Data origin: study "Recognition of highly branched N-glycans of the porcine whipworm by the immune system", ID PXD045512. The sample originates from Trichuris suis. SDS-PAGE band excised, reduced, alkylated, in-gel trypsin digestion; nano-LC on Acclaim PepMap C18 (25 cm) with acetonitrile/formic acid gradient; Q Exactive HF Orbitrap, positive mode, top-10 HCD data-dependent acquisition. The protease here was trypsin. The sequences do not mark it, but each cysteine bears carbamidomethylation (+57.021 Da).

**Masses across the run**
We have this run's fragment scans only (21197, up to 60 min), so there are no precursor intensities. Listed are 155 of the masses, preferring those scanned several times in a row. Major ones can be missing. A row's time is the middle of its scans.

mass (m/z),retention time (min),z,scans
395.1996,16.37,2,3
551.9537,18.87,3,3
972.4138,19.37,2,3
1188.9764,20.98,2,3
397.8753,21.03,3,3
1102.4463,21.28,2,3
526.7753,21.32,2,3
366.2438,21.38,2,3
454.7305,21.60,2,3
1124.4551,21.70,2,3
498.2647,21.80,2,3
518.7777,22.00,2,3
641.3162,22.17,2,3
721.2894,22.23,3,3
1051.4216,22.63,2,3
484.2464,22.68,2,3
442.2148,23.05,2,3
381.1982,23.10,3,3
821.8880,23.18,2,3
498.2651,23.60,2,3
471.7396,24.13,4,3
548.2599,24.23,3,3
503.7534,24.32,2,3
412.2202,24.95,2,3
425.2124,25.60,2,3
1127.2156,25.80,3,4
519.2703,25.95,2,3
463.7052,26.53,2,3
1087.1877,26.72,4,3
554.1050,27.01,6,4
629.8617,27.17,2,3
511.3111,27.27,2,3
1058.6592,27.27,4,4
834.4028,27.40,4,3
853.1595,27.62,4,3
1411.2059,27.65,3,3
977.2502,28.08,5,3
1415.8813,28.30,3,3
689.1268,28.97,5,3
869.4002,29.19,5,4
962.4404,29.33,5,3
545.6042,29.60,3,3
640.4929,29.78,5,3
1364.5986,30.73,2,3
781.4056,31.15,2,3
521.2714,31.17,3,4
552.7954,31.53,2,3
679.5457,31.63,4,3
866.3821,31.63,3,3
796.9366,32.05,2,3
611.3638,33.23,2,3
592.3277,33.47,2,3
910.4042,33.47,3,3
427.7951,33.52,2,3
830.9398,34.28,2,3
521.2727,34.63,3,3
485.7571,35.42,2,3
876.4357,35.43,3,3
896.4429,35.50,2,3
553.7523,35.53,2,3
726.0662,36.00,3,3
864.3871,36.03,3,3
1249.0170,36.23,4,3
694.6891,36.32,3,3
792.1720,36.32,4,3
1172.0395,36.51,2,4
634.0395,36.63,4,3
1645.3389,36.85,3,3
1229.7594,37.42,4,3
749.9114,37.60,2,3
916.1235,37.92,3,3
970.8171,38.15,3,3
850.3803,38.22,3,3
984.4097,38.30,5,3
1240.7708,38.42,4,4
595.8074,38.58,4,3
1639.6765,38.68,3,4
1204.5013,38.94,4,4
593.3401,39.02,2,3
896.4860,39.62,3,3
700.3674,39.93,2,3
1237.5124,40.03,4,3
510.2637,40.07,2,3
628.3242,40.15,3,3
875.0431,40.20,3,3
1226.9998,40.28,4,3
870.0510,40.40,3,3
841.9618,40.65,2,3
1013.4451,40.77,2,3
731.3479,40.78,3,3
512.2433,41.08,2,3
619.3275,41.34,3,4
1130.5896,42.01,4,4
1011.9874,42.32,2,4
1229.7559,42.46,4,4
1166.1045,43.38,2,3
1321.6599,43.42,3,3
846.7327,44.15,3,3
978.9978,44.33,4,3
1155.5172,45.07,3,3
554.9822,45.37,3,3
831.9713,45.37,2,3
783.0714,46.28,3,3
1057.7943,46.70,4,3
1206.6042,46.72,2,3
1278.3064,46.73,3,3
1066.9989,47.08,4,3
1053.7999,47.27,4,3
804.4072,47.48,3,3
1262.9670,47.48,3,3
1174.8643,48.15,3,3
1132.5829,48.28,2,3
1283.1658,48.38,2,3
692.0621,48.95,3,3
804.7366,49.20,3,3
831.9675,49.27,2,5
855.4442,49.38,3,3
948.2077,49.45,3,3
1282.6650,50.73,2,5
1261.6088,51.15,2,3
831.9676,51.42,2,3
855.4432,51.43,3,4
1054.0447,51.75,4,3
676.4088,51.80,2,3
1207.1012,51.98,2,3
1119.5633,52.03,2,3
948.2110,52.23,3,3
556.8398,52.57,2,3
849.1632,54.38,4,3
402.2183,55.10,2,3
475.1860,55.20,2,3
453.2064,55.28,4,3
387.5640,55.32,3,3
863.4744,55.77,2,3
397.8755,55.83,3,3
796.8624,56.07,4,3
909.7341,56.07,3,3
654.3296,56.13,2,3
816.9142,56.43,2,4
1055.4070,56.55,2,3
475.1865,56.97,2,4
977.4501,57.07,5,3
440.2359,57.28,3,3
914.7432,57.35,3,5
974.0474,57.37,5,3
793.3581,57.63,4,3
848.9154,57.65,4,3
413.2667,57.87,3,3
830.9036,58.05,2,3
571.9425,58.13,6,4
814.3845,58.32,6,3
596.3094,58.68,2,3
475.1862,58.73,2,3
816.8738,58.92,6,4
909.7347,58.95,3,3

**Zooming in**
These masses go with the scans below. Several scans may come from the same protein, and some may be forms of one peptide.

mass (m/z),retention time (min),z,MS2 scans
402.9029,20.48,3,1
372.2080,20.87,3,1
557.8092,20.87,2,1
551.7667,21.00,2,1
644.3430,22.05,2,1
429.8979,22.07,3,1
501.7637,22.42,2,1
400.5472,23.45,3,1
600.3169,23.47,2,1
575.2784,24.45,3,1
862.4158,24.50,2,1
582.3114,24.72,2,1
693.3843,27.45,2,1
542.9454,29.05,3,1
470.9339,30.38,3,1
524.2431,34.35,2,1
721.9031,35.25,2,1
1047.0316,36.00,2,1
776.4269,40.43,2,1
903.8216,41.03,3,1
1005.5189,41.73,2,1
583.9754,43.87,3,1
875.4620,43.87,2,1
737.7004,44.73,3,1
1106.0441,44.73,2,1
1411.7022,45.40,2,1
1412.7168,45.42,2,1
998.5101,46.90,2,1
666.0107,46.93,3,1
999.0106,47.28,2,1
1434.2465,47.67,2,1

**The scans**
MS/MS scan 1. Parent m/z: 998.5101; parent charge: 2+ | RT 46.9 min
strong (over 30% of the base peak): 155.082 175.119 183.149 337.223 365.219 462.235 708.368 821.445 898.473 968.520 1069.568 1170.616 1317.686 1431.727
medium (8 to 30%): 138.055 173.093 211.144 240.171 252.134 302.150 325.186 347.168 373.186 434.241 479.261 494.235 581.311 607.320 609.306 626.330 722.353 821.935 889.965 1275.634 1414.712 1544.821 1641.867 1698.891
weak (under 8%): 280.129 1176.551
Matched peaks: 155.082 (int(PG)), 173.093 (a2), 175.119 (y1), 183.149 (int(PI-CO)), 211.144 (int(PI)), 252.134 (int(PGP)), 280.129 (b3-H2O), 325.186 (int(PIN)), 347.168 (y3), 365.219 (int(PGPI)), 479.261 (int(PGPIN)), 494.235 (y4), 607.320 (y5), 626.330 (int(PGPINF)), 708.368 (y6), 821.445 (y7), 889.965 (y16-NH3²⁺), 898.473 (y16²⁺), 968.520 (y8), 1069.568 (y9), 1170.616 (y10), 1317.686 (y11), 1414.712 (y12-NH3), 1431.727 (y12), 1544.821 (y13), 1641.867 (y14), 1698.891 (y15)
Rank 1: EAPGPINFTTFLTLFGDR (very strong, 99%)

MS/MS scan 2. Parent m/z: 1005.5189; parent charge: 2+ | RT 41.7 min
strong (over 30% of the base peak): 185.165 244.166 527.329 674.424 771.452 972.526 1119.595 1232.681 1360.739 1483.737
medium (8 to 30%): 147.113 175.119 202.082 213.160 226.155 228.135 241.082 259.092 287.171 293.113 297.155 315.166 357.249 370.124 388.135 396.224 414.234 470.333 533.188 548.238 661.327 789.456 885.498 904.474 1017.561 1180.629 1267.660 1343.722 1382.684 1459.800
Matched peaks: 147.113 (y1), 185.165 (a2), 202.082 (int(GGS)), 213.160 (b2), 226.155 (y2-H2O), 228.135 (int(LGG)), 244.166 (y2), 315.166 (int(LGGS)), 357.249 (y3), 396.224 (b5-H2O), 414.234 (b5), 470.333 (y4), 674.424 (y6), 789.456 (y7), 904.474 (y8), 1017.561 (y9), 1180.629 (y10), 1267.660 (y11), 1382.684 (y12), 1483.737 (y13)
Rank 1: VLGGSLTDSYLDDGFLLPK (strong, 90%)

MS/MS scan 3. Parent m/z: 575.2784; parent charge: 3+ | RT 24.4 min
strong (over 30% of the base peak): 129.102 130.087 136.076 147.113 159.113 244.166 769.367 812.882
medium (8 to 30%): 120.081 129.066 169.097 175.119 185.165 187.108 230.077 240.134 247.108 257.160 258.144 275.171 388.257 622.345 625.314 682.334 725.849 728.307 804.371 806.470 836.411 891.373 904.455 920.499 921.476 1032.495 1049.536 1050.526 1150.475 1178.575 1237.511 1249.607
Matched peaks: 120.081 (imm F), 129.102 (y1-H2O), 130.087 (y1-NH3), 147.113 (y1), 159.113 (a2), 169.097 (b2-H2O), 187.108 (b2), 230.077 (int(ND)), 257.160 (y2-H2O), 258.144 (y2-NH3), 275.171 (y2), 388.257 (y3), 625.314 (y10²⁺), 682.334 (y11²⁺), 725.849 (y12²⁺), 769.367 (y13²⁺), 804.371 (y14-NH3²⁺), 812.882 (y14²⁺), 920.499 (y7), 1049.536 (y8), 1178.575 (y9), 1249.607 (y10)
Rank 1: VSSSNAEEFRNDLQK (very strong, 99%)

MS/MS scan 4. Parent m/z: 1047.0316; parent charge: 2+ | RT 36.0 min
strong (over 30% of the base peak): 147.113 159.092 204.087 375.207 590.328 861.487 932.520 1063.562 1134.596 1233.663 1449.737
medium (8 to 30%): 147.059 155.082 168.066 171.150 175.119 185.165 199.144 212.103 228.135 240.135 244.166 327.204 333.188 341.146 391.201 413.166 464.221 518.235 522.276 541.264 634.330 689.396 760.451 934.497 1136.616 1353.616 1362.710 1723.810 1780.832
Matched peaks: 171.150 (a2), 175.119 (y1), 199.144 (b2), 228.135 (int(LGG)), 327.204 (int(VLGG)), 333.188 (y3), 590.328 (y6), 689.396 (y7), 861.487 (y9), 932.520 (y10), 1063.562 (y11), 1134.596 (y12), 1233.663 (y13), 1362.710 (y14), 1449.737 (y15), 1723.810 (y18), 1780.832 (y19)
Rank 1: VVLGGGCSEVAMATAVSAVASR picked at isotope +1 (very strong, 99%)

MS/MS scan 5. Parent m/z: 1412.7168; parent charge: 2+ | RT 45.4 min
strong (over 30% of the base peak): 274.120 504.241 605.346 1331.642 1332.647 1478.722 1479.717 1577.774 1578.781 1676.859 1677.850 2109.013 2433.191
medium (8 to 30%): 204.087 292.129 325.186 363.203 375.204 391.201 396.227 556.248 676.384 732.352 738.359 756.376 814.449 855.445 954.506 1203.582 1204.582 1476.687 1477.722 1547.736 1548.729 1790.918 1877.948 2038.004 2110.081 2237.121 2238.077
Matched peaks: 274.120 (b3-H2O), 292.129 (b3), 375.204 (y3), 391.201 (b4), 396.227 (int(PVGAA)), 504.241 (y4), 732.352 (y6), 1204.582 (y10), 1332.647 (y12), 1479.717 (y13), 1578.781 (y14), 1677.850 (y15), 1790.918 (y16), 1877.948 (y17), 2038.004 (y18), 2109.013 (y19), 2237.121 (y21), 2433.191 (y23)
Rank 1: FSGVPVGAACSIVVFGATEQ(+0.98)ILDEAER picked at isotope +1 (strong, 90%)

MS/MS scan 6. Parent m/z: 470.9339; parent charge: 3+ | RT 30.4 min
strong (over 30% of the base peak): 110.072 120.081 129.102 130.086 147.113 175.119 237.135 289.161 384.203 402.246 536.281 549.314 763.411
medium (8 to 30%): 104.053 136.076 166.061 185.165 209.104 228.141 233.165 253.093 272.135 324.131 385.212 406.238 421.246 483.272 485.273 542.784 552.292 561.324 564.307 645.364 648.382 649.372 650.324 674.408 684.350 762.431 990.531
Matched peaks: 110.072 (imm H), 120.081 (imm F), 175.119 (y1), 185.165 (a2), 209.104 (int(AH)), 253.093 (int(HD)), 272.135 (y2-NH3), 289.161 (y2), 324.131 (int(AHD)), 402.246 (y3), 536.281 (b5), 549.314 (y4), 564.307 (y9²⁺), 648.382 (y5), 649.372 (b6), 762.431 (y6), 763.411 (b7), 990.531 (y8)
Rank 1: IVAHDINVFINR (very strong, 99%)
Likely co-fragmented peptide: VHFVSNIDGTHLAETLK, 4+, precursor 471.00. Ions: 147.113 (y1), 237.135 (b2), 384.203 (b3), 483.272 (b4), 561.324 (y5), 674.408 (y6), 684.350 (b6)

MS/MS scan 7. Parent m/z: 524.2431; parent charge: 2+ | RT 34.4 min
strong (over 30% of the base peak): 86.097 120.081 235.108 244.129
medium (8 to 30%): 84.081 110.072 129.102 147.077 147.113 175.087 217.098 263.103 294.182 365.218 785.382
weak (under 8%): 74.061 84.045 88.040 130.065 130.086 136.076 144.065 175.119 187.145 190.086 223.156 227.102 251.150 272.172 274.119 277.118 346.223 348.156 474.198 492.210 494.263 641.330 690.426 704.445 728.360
Matched peaks: 84.045 (imm E-H2O), 84.081 (imm K-NH3), 88.040 (a1), 120.081 (imm F), 129.102 (y1-H2O), 130.086 (y1-NH3), 147.113 (y1), 235.108 (a2), 263.103 (b2), 277.118 (int(FE)), 294.182 (y2), 348.156 (int(FEA)), 365.218 (y3), 494.263 (y4), 641.330 (y5), 728.360 (y6), 785.382 (y7)
Rank 1: DFGSFEAFK (very strong, 99%)

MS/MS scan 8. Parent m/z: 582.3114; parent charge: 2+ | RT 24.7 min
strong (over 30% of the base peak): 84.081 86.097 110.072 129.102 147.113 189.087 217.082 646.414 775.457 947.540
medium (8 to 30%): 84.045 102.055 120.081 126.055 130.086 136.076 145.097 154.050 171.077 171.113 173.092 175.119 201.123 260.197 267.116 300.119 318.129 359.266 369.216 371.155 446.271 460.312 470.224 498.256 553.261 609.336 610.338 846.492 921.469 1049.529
Matched peaks: 84.045 (imm E-H2O), 84.081 (imm K-NH3), 86.097 (imm L/I), 102.055 (imm E), 129.102 (y1-H2O), 130.086 (y1-NH3), 145.097 (int(TA-CO)), 147.113 (y1), 173.092 (int(TA)), 189.087 (a2), 201.123 (int(VT)), 217.082 (b2), 260.197 (y2), 300.119 (b3-H2O), 318.129 (b3), 359.266 (y3), 371.155 (b4-H2O), 460.312 (y4), 646.414 (y6), 775.457 (y7), 846.492 (y8), 947.540 (y9)
Rank 1: SETAESVTVIK (very strong, 99%)

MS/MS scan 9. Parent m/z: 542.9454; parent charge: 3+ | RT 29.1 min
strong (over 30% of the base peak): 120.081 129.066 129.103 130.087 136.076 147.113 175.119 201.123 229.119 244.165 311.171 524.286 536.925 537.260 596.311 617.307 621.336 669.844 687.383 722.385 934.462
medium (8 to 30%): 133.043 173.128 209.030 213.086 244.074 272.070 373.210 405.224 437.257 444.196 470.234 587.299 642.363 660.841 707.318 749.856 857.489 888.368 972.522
Matched peaks: 129.103 (y1-H2O), 130.087 (y1-NH3), 133.043 (imm C(cam)), 147.113 (y1), 173.128 (a2), 201.123 (b2), 536.925 (precursor-NH3³⁺), 537.260 (precursor-NH3³⁺ M+1), 587.299 (y10²⁺), 617.307 (y5)
Rank 1: SLHDALCVLSVHM(+15.99)K picked at isotope +1 (weak, 45%); else something unlisted (weak, 55%)

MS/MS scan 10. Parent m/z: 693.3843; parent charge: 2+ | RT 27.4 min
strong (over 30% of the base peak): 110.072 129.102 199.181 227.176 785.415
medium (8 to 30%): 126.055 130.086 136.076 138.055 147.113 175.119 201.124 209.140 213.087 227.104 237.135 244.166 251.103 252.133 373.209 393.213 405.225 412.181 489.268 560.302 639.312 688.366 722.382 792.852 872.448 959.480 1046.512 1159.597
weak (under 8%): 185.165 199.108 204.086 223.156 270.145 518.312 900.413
Matched peaks: 129.102 (y1-H2O), 130.086 (y1-NH3), 147.113 (y1), 199.181 (a2), 201.124 (int(LS)), 227.176 (b2), 393.213 (y8²⁺), 412.181 (int(PGAAD)), 489.268 (y4), 560.302 (y5), 688.366 (y7), 785.415 (y8), 872.448 (y9), 959.480 (y10), 1046.512 (y11), 1159.597 (y12)
Rank 1: ILLSSSPGAADQVK (very strong, 99%)

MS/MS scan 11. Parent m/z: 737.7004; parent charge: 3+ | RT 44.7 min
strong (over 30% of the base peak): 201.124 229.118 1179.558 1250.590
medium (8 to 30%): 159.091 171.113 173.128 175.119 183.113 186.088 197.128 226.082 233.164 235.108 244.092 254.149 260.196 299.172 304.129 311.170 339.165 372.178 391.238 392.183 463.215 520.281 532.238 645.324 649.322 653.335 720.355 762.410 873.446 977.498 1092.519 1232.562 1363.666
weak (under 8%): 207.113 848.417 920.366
Matched peaks: 171.113 (int(LG)), 186.088 (int(GQ)), 201.124 (a2), 207.113 (int(YA-CO)), 229.118 (b2), 235.108 (int(YA)), 260.196 (y2), 299.172 (int(LGQ)), 372.178 (int(LEE)), 391.238 (y3), 392.183 (b3), 463.215 (b4), 520.281 (y4), 532.238 (b5-H2O), 645.324 (b6-H2O), 649.322 (y5), 720.355 (b7), 762.410 (y6), 848.417 (b8), 873.446 (y7-NH3), 977.498 (y8), 1092.519 (y9), 1179.558 (y10), 1250.590 (y11), 1363.666 (y12)
Rank 1: DLYASLGQIASDSQLEEMIK (very strong, 99%)

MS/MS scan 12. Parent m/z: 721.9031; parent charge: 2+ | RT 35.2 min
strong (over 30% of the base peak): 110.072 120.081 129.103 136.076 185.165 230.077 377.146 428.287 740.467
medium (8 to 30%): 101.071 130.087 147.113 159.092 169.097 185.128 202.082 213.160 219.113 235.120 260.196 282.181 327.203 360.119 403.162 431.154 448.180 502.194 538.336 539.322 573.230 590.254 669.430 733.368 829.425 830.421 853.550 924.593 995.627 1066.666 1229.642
Matched peaks: 101.071 (imm Q), 120.081 (imm F), 129.103 (y1-H2O), 130.087 (y1-NH3), 147.113 (y1), 169.097 (int(PA)), 185.128 (int(AI)), 202.082 (a2), 219.113 (int(FA)), 230.077 (b2), 260.196 (y2), 282.181 (int(PAL)), 327.203 (int(AAAI)), 360.119 (b3-NH3), 377.146 (b3), 428.287 (y4), 431.154 (b4-NH3), 448.180 (b4), 502.194 (b5-NH3), 539.322 (y5-NH3), 573.230 (b6-NH3), 590.254 (b6), 669.430 (y6), 740.467 (y7), 853.550 (y8), 924.593 (y9), 995.627 (y10), 1066.666 (y11)
Rank 1: NDFAAAIALQPALK (very strong, 99%)

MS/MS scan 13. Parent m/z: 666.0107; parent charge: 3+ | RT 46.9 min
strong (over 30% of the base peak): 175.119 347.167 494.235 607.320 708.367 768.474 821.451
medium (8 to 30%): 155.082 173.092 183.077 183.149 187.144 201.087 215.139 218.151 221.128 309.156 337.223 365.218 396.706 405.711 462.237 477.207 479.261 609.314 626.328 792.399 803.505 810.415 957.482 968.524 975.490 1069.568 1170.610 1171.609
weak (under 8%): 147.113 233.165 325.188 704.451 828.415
The same neutral mass as scan 1, at another charge and at about the same time. Recurring here: scan 1's y3, y4, y5, y6, y7, y8, y9 and y10.
Matched peaks: 155.082 (int(PG)), 173.092 (a2), 175.119 (y1), 183.077 (b2-H2O), 187.144 (int(LT-CO)), 201.087 (b2), 215.139 (int(LT)), 325.188 (int(PIN)), 347.167 (y3), 365.218 (int(PGPI)), 477.207 (y4-NH3), 479.261 (int(PGPIN)), 494.235 (y4), 607.320 (y5), 626.328 (int(PGPINF)), 708.367 (y6), 821.451 (y7), 968.524 (y8), 1069.568 (y9), 1170.610 (y10), 1171.609 (y10 M+1)
Rank 1: EAPGPINFTTFLTLFGDR (very strong, 99%)

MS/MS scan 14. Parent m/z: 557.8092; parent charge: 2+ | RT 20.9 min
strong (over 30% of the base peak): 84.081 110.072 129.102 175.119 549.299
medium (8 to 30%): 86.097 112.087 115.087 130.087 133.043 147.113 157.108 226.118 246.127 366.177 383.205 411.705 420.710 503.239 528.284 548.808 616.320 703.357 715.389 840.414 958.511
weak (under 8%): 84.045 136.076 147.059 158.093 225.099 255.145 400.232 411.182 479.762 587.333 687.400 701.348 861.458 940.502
Matched peaks: 84.045 (imm Q-NH3), 86.097 (imm L/I), 112.087 (imm R-NH3), 136.076 (imm Y), 157.108 (y1-H2O), 158.093 (y1-NH3), 175.119 (y1), 383.205 (y3-NH3), 400.232 (y3), 479.762 (y8²⁺), 528.284 (y4), 548.808 (precursor-H2O²⁺), 549.299 (precursor-NH3²⁺), 587.333 (b5), 715.389 (b6), 861.458 (y7), 940.502 (b8), 958.511 (y8)
Rank 1: RPGLYQPQR (very strong, 99%)

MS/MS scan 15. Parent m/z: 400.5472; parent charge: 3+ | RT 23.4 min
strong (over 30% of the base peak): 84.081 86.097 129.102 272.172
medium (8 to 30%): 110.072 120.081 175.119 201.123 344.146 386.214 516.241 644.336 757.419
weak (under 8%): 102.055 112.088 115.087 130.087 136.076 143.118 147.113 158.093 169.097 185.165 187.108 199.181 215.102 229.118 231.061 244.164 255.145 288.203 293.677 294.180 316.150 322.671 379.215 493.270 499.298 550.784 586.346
Matched peaks: 84.081 (imm K-NH3), 86.097 (imm L/I), 102.055 (imm E), 112.088 (imm R-NH3), 158.093 (y1-NH3), 175.119 (y1), 187.108 (a2), 201.123 (int(DI-CO)), 215.102 (b2), 229.118 (int(DI)), 231.061 (int(DD)), 255.145 (y2-NH3), 272.172 (y2), 322.671 (y5²⁺), 344.146 (int(DDI)), 379.215 (y6²⁺), 493.270 (y8²⁺), 516.241 (y4), 550.784 (y9²⁺), 644.336 (y5), 757.419 (y6)
Rank 1: VDDIIKDEPR (very strong, 99%)

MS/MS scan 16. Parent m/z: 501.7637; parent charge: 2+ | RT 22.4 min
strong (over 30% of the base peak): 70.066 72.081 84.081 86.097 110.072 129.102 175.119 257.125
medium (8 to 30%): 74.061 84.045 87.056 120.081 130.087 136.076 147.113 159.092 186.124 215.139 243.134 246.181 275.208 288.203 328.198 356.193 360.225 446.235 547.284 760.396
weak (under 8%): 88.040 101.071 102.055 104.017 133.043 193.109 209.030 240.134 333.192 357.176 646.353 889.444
Matched peaks: 72.081 (imm V), 74.061 (imm T), 84.045 (imm E-H2O), 86.097 (imm L/I), 87.056 (imm N), 88.040 (imm D), 102.055 (imm E), 175.119 (y1), 215.139 (a2), 243.134 (b2), 357.176 (b3), 446.235 (y4), 547.284 (y5), 646.353 (y6), 760.396 (y7), 889.444 (y8)
Rank 1: IENVTGVDR (strong, 95%)

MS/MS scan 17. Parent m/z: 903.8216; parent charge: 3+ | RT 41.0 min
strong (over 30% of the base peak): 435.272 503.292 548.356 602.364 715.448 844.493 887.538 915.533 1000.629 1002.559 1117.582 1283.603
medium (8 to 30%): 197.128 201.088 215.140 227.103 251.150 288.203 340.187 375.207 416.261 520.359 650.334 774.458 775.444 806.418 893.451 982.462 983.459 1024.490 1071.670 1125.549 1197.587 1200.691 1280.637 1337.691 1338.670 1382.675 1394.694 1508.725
Matched peaks: 201.088 (int(AE)), 227.103 (int(PE)), 251.150 (int(LH)), 288.203 (y2), 340.187 (int(IPE)), 416.261 (y3), 435.272 (b4), 503.292 (y4), 520.359 (a5), 548.356 (b5), 602.364 (y5), 715.448 (y6), 774.458 (b7), 844.493 (y7), 887.538 (b8), 915.533 (y8), 1000.629 (b9), 1002.559 (y9), 1071.670 (b10), 1117.582 (y10), 1197.587 (y22-NH3²⁺), 1200.691 (b11), 1280.637 (y11), 1337.691 (y12), 1394.694 (y13), 1508.725 (y14)
Rank 1: ALLHIPEILAENGGYDSAELVSQLR picked at isotope +1 (strong, 90%); else ALLHIPEILAEN(+0.98)GGYDSAELVSQLR (very weak, 5%)

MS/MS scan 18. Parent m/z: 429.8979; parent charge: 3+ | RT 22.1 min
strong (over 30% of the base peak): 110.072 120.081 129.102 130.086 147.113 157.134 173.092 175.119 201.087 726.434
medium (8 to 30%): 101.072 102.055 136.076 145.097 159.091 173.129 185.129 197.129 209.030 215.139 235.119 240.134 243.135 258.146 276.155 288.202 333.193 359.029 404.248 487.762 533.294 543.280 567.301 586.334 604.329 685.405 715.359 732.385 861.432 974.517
Matched peaks: 101.072 (imm Q), 102.055 (imm E), 129.102 (y1-H2O), 130.086 (y1-NH3), 147.113 (y1), 157.134 (a2), 185.129 (b2), 258.146 (y2-H2O), 276.155 (y2), 404.248 (y3), 487.762 (y8²⁺), 533.294 (y4), 543.280 (y9-H2O²⁺), 604.329 (y5), 715.359 (y6-NH3), 732.385 (y6), 861.432 (y7), 974.517 (y8)
Rank 1: LAELEQAEKEK (very strong, 99%)

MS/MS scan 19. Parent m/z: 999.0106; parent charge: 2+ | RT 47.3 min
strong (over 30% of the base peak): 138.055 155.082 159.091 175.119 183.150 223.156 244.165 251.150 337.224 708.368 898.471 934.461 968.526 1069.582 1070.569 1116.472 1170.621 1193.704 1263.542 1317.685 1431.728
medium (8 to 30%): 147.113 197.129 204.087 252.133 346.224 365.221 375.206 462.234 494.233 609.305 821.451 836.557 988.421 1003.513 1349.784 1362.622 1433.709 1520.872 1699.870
Matched peaks: 175.119 (y1), 252.133 (int(PGP)), 365.221 (int(PGPI)), 375.206 (int(INF)), 494.233 (y4), 708.368 (y6), 821.451 (y7), 898.471 (y16²⁺), 968.526 (y8), 1069.582 (y9), 1170.621 (y10), 1317.685 (y11), 1431.728 (y12)
Rank 1: EAPGPINFTTFLTLFGDR picked at isotope +1 (very strong, 99%)

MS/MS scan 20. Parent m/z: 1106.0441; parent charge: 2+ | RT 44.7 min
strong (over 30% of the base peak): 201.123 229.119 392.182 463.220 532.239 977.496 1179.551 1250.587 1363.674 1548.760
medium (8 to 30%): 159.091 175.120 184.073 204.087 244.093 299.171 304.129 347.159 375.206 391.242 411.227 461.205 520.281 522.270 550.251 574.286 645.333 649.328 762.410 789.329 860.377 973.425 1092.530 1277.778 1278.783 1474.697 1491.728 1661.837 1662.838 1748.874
The same neutral mass as scan 11, in a different charge state and at about the same time. Recurring here: scan 11's y4, y5, y6, y8, y9, y10, y11 and y12.
Matched peaks: 201.123 (a2), 229.119 (b2), 299.171 (int(LGQ)), 391.242 (y3), 392.182 (b3), 463.220 (b4), 520.281 (y4), 532.239 (b5-H2O), 550.251 (b5), 645.333 (b6-H2O), 649.328 (y5), 762.410 (y6), 977.496 (y8), 1092.530 (y9), 1179.551 (y10), 1250.587 (y11), 1363.674 (y12), 1474.697 (y13-NH3), 1491.728 (y13), 1548.760 (y14), 1661.837 (y15), 1662.838 (y15 M+1), 1748.874 (y16)
Rank 1: DLYASLGQIASDSQLEEMIK (very strong, 99%)

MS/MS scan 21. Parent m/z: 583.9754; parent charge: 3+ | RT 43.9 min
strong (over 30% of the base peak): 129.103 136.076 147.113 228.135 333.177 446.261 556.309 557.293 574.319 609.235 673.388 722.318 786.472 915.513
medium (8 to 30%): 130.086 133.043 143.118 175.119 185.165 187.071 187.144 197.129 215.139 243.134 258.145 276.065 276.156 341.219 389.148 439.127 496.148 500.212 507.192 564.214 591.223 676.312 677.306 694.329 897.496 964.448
Matched peaks: 129.103 (y1-H2O), 130.086 (y1-NH3), 133.043 (imm C(cam)), 136.076 (imm Y), 143.118 (a2), 147.113 (y1), 187.071 (int(GE)), 215.139 (int(IE-CO)), 228.135 (int(VQ)), 243.134 (int(IE)), 258.145 (y2-H2O), 276.065 (int(CD)), 276.156 (y2), 333.177 (y3), 341.219 (int(LVQ)), 389.148 (int(CDL)), 439.127 (int(YCD)), 446.261 (y4), 496.148 (int(GYCD)), 556.309 (y5-H2O), 557.293 (y5-NH3), 574.319 (y5), 591.223 (b5-H2O), 609.235 (b5), 673.388 (y6), 722.318 (b6), 786.472 (y7), 897.496 (y8-H2O), 915.513 (y8), 964.448 (b8)
Rank 1: LGYCDLIELVQIGEK (very strong, 99%)

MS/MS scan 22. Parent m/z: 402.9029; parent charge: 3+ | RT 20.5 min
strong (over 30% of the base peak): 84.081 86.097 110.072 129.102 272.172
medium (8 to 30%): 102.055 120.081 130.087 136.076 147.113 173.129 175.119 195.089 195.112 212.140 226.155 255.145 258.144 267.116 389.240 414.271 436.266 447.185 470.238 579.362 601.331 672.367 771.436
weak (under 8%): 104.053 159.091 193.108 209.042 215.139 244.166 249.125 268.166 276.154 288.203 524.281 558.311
Matched peaks: 84.081 (imm K-NH3), 86.097 (imm L/I), 102.055 (imm E), 110.072 (imm H), 175.119 (y1), 255.145 (y2-NH3), 258.144 (int(VAS)), 272.172 (y2), 436.266 (b4), 601.331 (y5), 672.367 (y6), 771.436 (y7)
Rank 1: LKGHVASIEPR (very strong, 99%)

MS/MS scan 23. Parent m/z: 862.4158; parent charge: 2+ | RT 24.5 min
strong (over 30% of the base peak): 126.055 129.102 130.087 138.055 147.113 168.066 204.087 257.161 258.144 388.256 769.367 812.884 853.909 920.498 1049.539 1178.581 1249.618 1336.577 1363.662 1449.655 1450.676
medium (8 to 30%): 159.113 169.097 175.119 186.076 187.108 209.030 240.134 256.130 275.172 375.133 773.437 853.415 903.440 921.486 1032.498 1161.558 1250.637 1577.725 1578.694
Same neutral mass as scan 3, in a different charge state and at about the same time. The peaks in common include scan 3's y2, y3, y7, y8, y9, y10, y13²⁺ and y14²⁺.
Matched peaks: 129.102 (y1-H2O), 130.087 (y1-NH3), 147.113 (y1), 159.113 (a2), 169.097 (b2-H2O), 187.108 (b2), 256.130 (b3-H2O), 257.161 (y2-H2O), 258.144 (y2-NH3), 275.172 (y2), 388.256 (y3), 769.367 (y13²⁺), 812.884 (y14²⁺), 853.415 (precursor-H2O²⁺), 853.909 (precursor-NH3²⁺), 920.498 (y7), 1049.539 (y8), 1161.558 (y9-NH3), 1178.581 (y9), 1249.618 (y10), 1336.577 (b12), 1363.662 (y11), 1449.655 (b13), 1577.725 (b14)
Rank 1: VSSSNAEEFRNDLQK (very strong, 99%)

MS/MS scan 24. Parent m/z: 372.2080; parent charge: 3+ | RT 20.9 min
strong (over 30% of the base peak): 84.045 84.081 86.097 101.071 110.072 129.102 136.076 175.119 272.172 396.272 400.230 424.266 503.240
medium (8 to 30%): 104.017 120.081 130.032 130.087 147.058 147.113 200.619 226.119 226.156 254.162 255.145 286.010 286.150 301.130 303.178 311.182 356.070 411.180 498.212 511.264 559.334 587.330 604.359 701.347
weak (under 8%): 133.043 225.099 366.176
Same neutral mass as scan 14, in a different charge state and at about the same time. Shared peaks include that scan's b5, y1 and y3.
Matched peaks: 84.045 (imm Q-NH3), 86.097 (imm L/I), 101.071 (imm Q), 136.076 (imm Y), 175.119 (y1), 200.619 (y3²⁺), 226.119 (int(QP)), 254.162 (b2), 286.150 (y2-NH3), 303.178 (y2), 311.182 (b3), 396.272 (a4), 400.230 (y3), 424.266 (b4), 511.264 (y4-NH3), 559.334 (a5), 587.330 (b5)
Rank 1: RPGLYQPQR (very strong, 99%)

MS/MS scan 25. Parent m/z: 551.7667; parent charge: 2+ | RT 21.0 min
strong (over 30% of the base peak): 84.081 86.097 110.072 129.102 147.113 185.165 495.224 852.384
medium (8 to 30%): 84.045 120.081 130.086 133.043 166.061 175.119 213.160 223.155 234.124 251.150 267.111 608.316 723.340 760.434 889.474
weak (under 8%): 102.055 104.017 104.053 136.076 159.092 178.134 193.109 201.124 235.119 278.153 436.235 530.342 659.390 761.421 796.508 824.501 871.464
Matched peaks: 84.045 (imm E-H2O), 86.097 (imm L/I), 102.055 (imm E), 110.072 (imm H), 120.081 (imm F), 175.119 (y1), 223.155 (a2), 251.150 (b2), 267.111 (int(HE)), 495.224 (b4), 608.316 (y5), 723.340 (y6), 852.384 (y7)
Rank 1: LHEDNAFTR (very strong, 99%)

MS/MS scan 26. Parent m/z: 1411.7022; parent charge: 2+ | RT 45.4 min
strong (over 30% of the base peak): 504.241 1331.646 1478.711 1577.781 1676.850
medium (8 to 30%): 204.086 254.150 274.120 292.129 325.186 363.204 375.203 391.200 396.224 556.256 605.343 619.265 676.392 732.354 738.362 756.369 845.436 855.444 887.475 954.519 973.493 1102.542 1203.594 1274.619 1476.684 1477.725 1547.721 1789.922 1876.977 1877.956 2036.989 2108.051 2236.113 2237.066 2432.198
Matched peaks: 254.150 (int(GVP)), 274.120 (b3-H2O), 292.129 (b3), 325.186 (int(PVGA)), 363.204 (a4), 375.203 (y3), 391.200 (b4), 396.224 (int(PVGAA)), 504.241 (y4), 556.256 (int(PVGAAC)), 619.265 (y5), 732.354 (y6), 845.436 (y7), 973.493 (y8), 1102.542 (y9), 1203.594 (y10), 1274.619 (y11), 1331.646 (y12), 1478.711 (y13), 1577.781 (y14), 1676.850 (y15), 1789.922 (y16), 1876.977 (y17), 2036.989 (y18), 2108.051 (y19), 2236.113 (y21), 2432.198 (y23)
Rank 1: FSGVPVGAACSIVVFGATEQILDEAER (very strong, 99%)

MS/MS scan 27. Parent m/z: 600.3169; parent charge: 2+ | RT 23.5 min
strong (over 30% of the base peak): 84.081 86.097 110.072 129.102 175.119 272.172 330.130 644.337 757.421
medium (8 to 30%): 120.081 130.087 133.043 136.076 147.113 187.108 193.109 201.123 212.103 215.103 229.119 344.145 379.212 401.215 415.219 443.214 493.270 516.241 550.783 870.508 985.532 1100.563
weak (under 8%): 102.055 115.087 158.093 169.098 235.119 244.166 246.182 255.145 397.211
Same neutral mass as scan 15, in a different charge state and at about the same time. Recurring here: scan 15's y1, y2, y4, y5, y6, y6²⁺, y8²⁺ and y9²⁺.
Matched peaks: 84.081 (imm K-NH3), 86.097 (imm L/I), 102.055 (imm E), 158.093 (y1-NH3), 175.119 (y1), 187.108 (a2), 201.123 (int(DI-CO)), 215.103 (b2), 229.119 (int(DI)), 255.145 (y2-NH3), 272.172 (y2), 330.130 (b3), 344.145 (int(DDI)), 379.212 (y6²⁺), 401.215 (y3), 415.219 (a4), 443.214 (b4), 493.270 (y8²⁺), 516.241 (y4), 550.783 (y9²⁺), 644.337 (y5), 757.421 (y6), 870.508 (y7), 985.532 (y8), 1100.563 (y9)
Rank 1: VDDIIKDEPR (very strong, 99%)

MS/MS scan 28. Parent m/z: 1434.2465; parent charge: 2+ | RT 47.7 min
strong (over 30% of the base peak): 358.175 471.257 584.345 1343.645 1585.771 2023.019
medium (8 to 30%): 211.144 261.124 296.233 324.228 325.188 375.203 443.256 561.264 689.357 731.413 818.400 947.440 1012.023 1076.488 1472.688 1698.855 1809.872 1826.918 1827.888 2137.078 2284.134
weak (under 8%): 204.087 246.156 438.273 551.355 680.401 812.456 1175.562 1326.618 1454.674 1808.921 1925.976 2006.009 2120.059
Matched peaks: 211.144 (int(PI)), 246.156 (y2), 261.124 (b2), 324.228 (int(PII)), 325.188 (int(PVQ)), 358.175 (b3), 375.203 (y3), 438.273 (int(PVQI)), 471.257 (b4), 551.355 (int(PVQIL)), 561.264 (y5), 584.345 (b5), 680.401 (int(PVQILE)), 689.357 (y6), 731.413 (b6), 818.400 (y7), 947.440 (y8), 1012.023 (y18²⁺), 1076.488 (y9), 1175.562 (y10), 1326.618 (y12-NH3), 1343.645 (y12), 1454.674 (y13-H2O), 1472.688 (y13), 1585.771 (y14), 1698.855 (y15), 1808.921 (y16-H2O), 1809.872 (y16-NH3), 1826.918 (y16), 1925.976 (y17), 2006.009 (y18-NH3), 2023.019 (y18), 2120.059 (y19-NH3), 2137.078 (y19), 2284.134 (y20)
Rank 1: (+42.01)-AFPIIFNPVQILEPAVEEEKGEEAR (very strong, 99%)

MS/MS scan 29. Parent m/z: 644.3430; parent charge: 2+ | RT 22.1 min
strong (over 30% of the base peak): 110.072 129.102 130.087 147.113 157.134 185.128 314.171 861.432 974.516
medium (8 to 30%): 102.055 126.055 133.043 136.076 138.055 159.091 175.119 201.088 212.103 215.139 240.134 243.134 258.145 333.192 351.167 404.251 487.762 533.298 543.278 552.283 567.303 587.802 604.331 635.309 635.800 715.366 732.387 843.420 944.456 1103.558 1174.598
The same neutral mass as scan 18, at another charge and at about the same time. Recurring here: that scan's y1, y3, y4, y5, y6, y7, y8 and y8²⁺.
Matched peaks: 102.055 (imm E), 129.102 (y1-H2O), 130.087 (y1-NH3), 147.113 (y1), 157.134 (a2), 185.128 (b2), 201.088 (int(AE)), 215.139 (int(EL-CO)), 243.134 (int(EL)), 258.145 (y2-H2O), 314.171 (b3), 404.251 (y3), 487.762 (y8²⁺), 533.298 (y4), 543.278 (y9-H2O²⁺), 552.283 (y9²⁺), 587.802 (y10²⁺), 604.331 (y5), 715.366 (y6-NH3), 732.387 (y6), 843.420 (y7-H2O), 861.432 (y7), 974.516 (y8), 1103.558 (y9), 1174.598 (y10)
Rank 1: LAELEQAEKEK (very strong, 99%)

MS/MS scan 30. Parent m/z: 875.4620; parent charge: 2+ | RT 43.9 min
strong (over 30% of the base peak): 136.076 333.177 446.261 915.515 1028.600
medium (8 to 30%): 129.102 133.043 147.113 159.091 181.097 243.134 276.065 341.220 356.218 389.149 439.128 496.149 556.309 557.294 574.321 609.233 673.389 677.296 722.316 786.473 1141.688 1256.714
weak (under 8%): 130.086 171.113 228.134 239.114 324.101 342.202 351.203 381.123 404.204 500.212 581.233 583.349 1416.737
The same neutral mass as scan 21, at another charge and at about the same time. Recurring here: that scan's b6, y1, y3, y4, y5, y6, y7 and y8.
Matched peaks: 129.102 (y1-H2O), 130.086 (y1-NH3), 133.043 (imm C(cam)), 136.076 (imm Y), 147.113 (y1), 171.113 (b2), 228.134 (int(VQ)), 243.134 (int(IE)), 276.065 (int(CD)), 324.101 (int(YC)), 333.177 (y3), 341.220 (int(LVQ)), 342.202 (int(DLI)), 356.218 (int(LIE)), 381.123 (int(GYC)), 389.149 (int(CDL)), 439.128 (int(YCD)), 446.261 (y4), 496.149 (int(GYCD)), 556.309 (y5-H2O), 557.294 (y5-NH3), 574.321 (y5), 609.233 (b5), 673.389 (y6), 722.316 (b6), 786.473 (y7), 915.515 (y8), 1028.600 (y9), 1141.688 (y10), 1256.714 (y11), 1416.737 (y12)
Rank 1: LGYCDLIELVQIGEK (very strong, 99%)

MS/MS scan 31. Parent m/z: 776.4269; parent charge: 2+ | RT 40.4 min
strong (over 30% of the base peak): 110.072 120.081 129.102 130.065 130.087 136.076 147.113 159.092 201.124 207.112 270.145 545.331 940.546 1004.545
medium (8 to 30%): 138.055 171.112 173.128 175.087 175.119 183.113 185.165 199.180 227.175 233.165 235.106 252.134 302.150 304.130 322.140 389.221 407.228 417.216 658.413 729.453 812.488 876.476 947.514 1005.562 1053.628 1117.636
Matched peaks: 120.081 (imm F), 129.102 (y1-H2O), 130.087 (y1-NH3), 147.113 (y1), 173.128 (a2), 183.113 (b2-H2O), 201.124 (b2), 270.145 (b3-H2O), 304.130 (int(SSF-H2O)), 322.140 (int(SSF)), 389.221 (int(FIGA)), 417.216 (b4-H2O), 545.331 (y5), 658.413 (y6), 729.453 (y7), 812.488 (y8-CH4SO), 876.476 (y8), 940.546 (y10-CH4SO), 947.514 (y9), 1004.545 (y10), 1053.628 (y11-CH4SO), 1117.636 (y11)
Rank 1: LSSFIGAM(+15.99)AIGDLLK (very strong, 99%)

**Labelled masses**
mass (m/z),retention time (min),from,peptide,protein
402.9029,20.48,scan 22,LKGHVASIEPR,Receptor expression-enhancing protein (A0A085MCX5)
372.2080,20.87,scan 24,RPGLYQPQR,T-complex protein 1 subunit beta (A0A085MAC5)
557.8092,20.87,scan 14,RPGLYQPQR,T-complex protein 1 subunit beta (A0A085MAC5)
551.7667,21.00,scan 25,LHEDNAFTR,Receptor expression-enhancing protein (A0A085MCX5)
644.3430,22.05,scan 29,LAELEQAEKEK,T-complex protein 1 subunit beta (A0A085MAC5)
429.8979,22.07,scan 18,LAELEQAEKEK,T-complex protein 1 subunit beta (A0A085MAC5)
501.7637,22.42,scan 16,IENVTGVDR,Receptor expression-enhancing protein (A0A085MCX5)
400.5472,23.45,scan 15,VDDIIKDEPR,T-complex protein 1 subunit beta (A0A085MAC5)
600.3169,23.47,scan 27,VDDIIKDEPR,T-complex protein 1 subunit beta (A0A085MAC5)
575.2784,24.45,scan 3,VSSSNAEEFRNDLQK,T-complex protein 1 subunit beta (A0A085MAC5)
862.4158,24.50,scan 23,VSSSNAEEFRNDLQK,T-complex protein 1 subunit beta (A0A085MAC5)
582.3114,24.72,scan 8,SETAESVTVIK,T-complex protein 1 subunit beta (A0A085MAC5)
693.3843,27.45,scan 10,ILLSSSPGAADQVK,T-complex protein 1 subunit beta (A0A085MAC5)
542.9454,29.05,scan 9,SLHDALCVLSVHM(+15.99)K picked at isotope +1 (only a guess),"T-complex protein 1 subunit beta (A0A085MAC5), if the peptide is right"
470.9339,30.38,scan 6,IVAHDINVFINR,T-complex protein 1 subunit beta (A0A085MAC5)
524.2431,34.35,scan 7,DFGSFEAFK,Superoxide dismutase (A0A085NLF3)
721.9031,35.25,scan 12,NDFAAAIALQPALK,Superoxide dismutase (A0A085NLF3)
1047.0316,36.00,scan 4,VVLGGGCSEVAMATAVSAVASR picked at isotope +1,T-complex protein 1 subunit beta (A0A085MAC5)
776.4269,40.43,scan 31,LSSFIGAM(+15.99)AIGDLLK,T-complex protein 1 subunit beta (A0A085MAC5)
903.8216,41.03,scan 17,ALLHIPEILAENGGYDSAELVSQLR picked at isotope +1,T-complex protein 1 subunit beta (A0A085MAC5)
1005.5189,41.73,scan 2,VLGGSLTDSYLDDGFLLPK,T-complex protein 1 subunit beta (A0A085MAC5)
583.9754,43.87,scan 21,LGYCDLIELVQIGEK,T-complex protein 1 subunit beta (A0A085MAC5)
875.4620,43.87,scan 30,LGYCDLIELVQIGEK,T-complex protein 1 subunit beta (A0A085MAC5)
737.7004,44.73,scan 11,DLYASLGQIASDSQLEEMIK,EF-hand domain-containing protein (A0A085NR54)
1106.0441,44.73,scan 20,DLYASLGQIASDSQLEEMIK,EF-hand domain-containing protein (A0A085NR54)
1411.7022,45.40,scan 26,FSGVPVGAACSIVVFGATEQILDEAER,T-complex protein 1 subunit beta (A0A085MAC5)
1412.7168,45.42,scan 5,FSGVPVGAACSIVVFGATEQ(+0.98)ILDEAER picked at isotope +1,T-complex protein 1 subunit beta (A0A085MAC5)
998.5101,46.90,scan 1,EAPGPINFTTFLTLFGDR,EF-hand domain-containing protein (A0A085NR54)
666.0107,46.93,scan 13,EAPGPINFTTFLTLFGDR,EF-hand domain-containing protein (A0A085NR54)
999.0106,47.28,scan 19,EAPGPINFTTFLTLFGDR picked at isotope +1,EF-hand domain-containing protein (A0A085NR54)
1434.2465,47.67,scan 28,(+42.01)-AFPIIFNPVQILEPAVEEEKGEEAR,T-complex protein 1 subunit beta (A0A085MAC5)

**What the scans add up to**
- Scans 1, 11, 13, 19 and 20: 2 peptides of EF-hand domain-containing protein (M513_06281, A0A085NR54). These scans cover residues 54-91 of its 187 residues.
- Scans 2, 3, 4, 5, 6, 8, 10, 14, 15, 17, 18, 21, 23, 24, 26, 27, 28, 29, 30 and 31: 14 peptides of T-complex protein 1 subunit beta (M513_04948, A0A085MAC5). These scans cover residues 2-41, 52-65, 151-165, 197-235, 301-322, 337-361, 683-693, 701-712, 762-776, 781-807 and 936-945 of its 954 residues. Scan 9 may belong here too.
- Scans 7 and 12: 2 peptides of Superoxide dismutase (M513_09570, A0A085NLF3). These scans cover residues 78-91 and 126-134 of its 226 residues.
- Scans 16, 22 and 25: 3 peptides of Receptor expression-enhancing protein (M513_03989, A0A085MCX5). These scans cover residues 49-57, 62-70 and 183-193 of its 194 residues.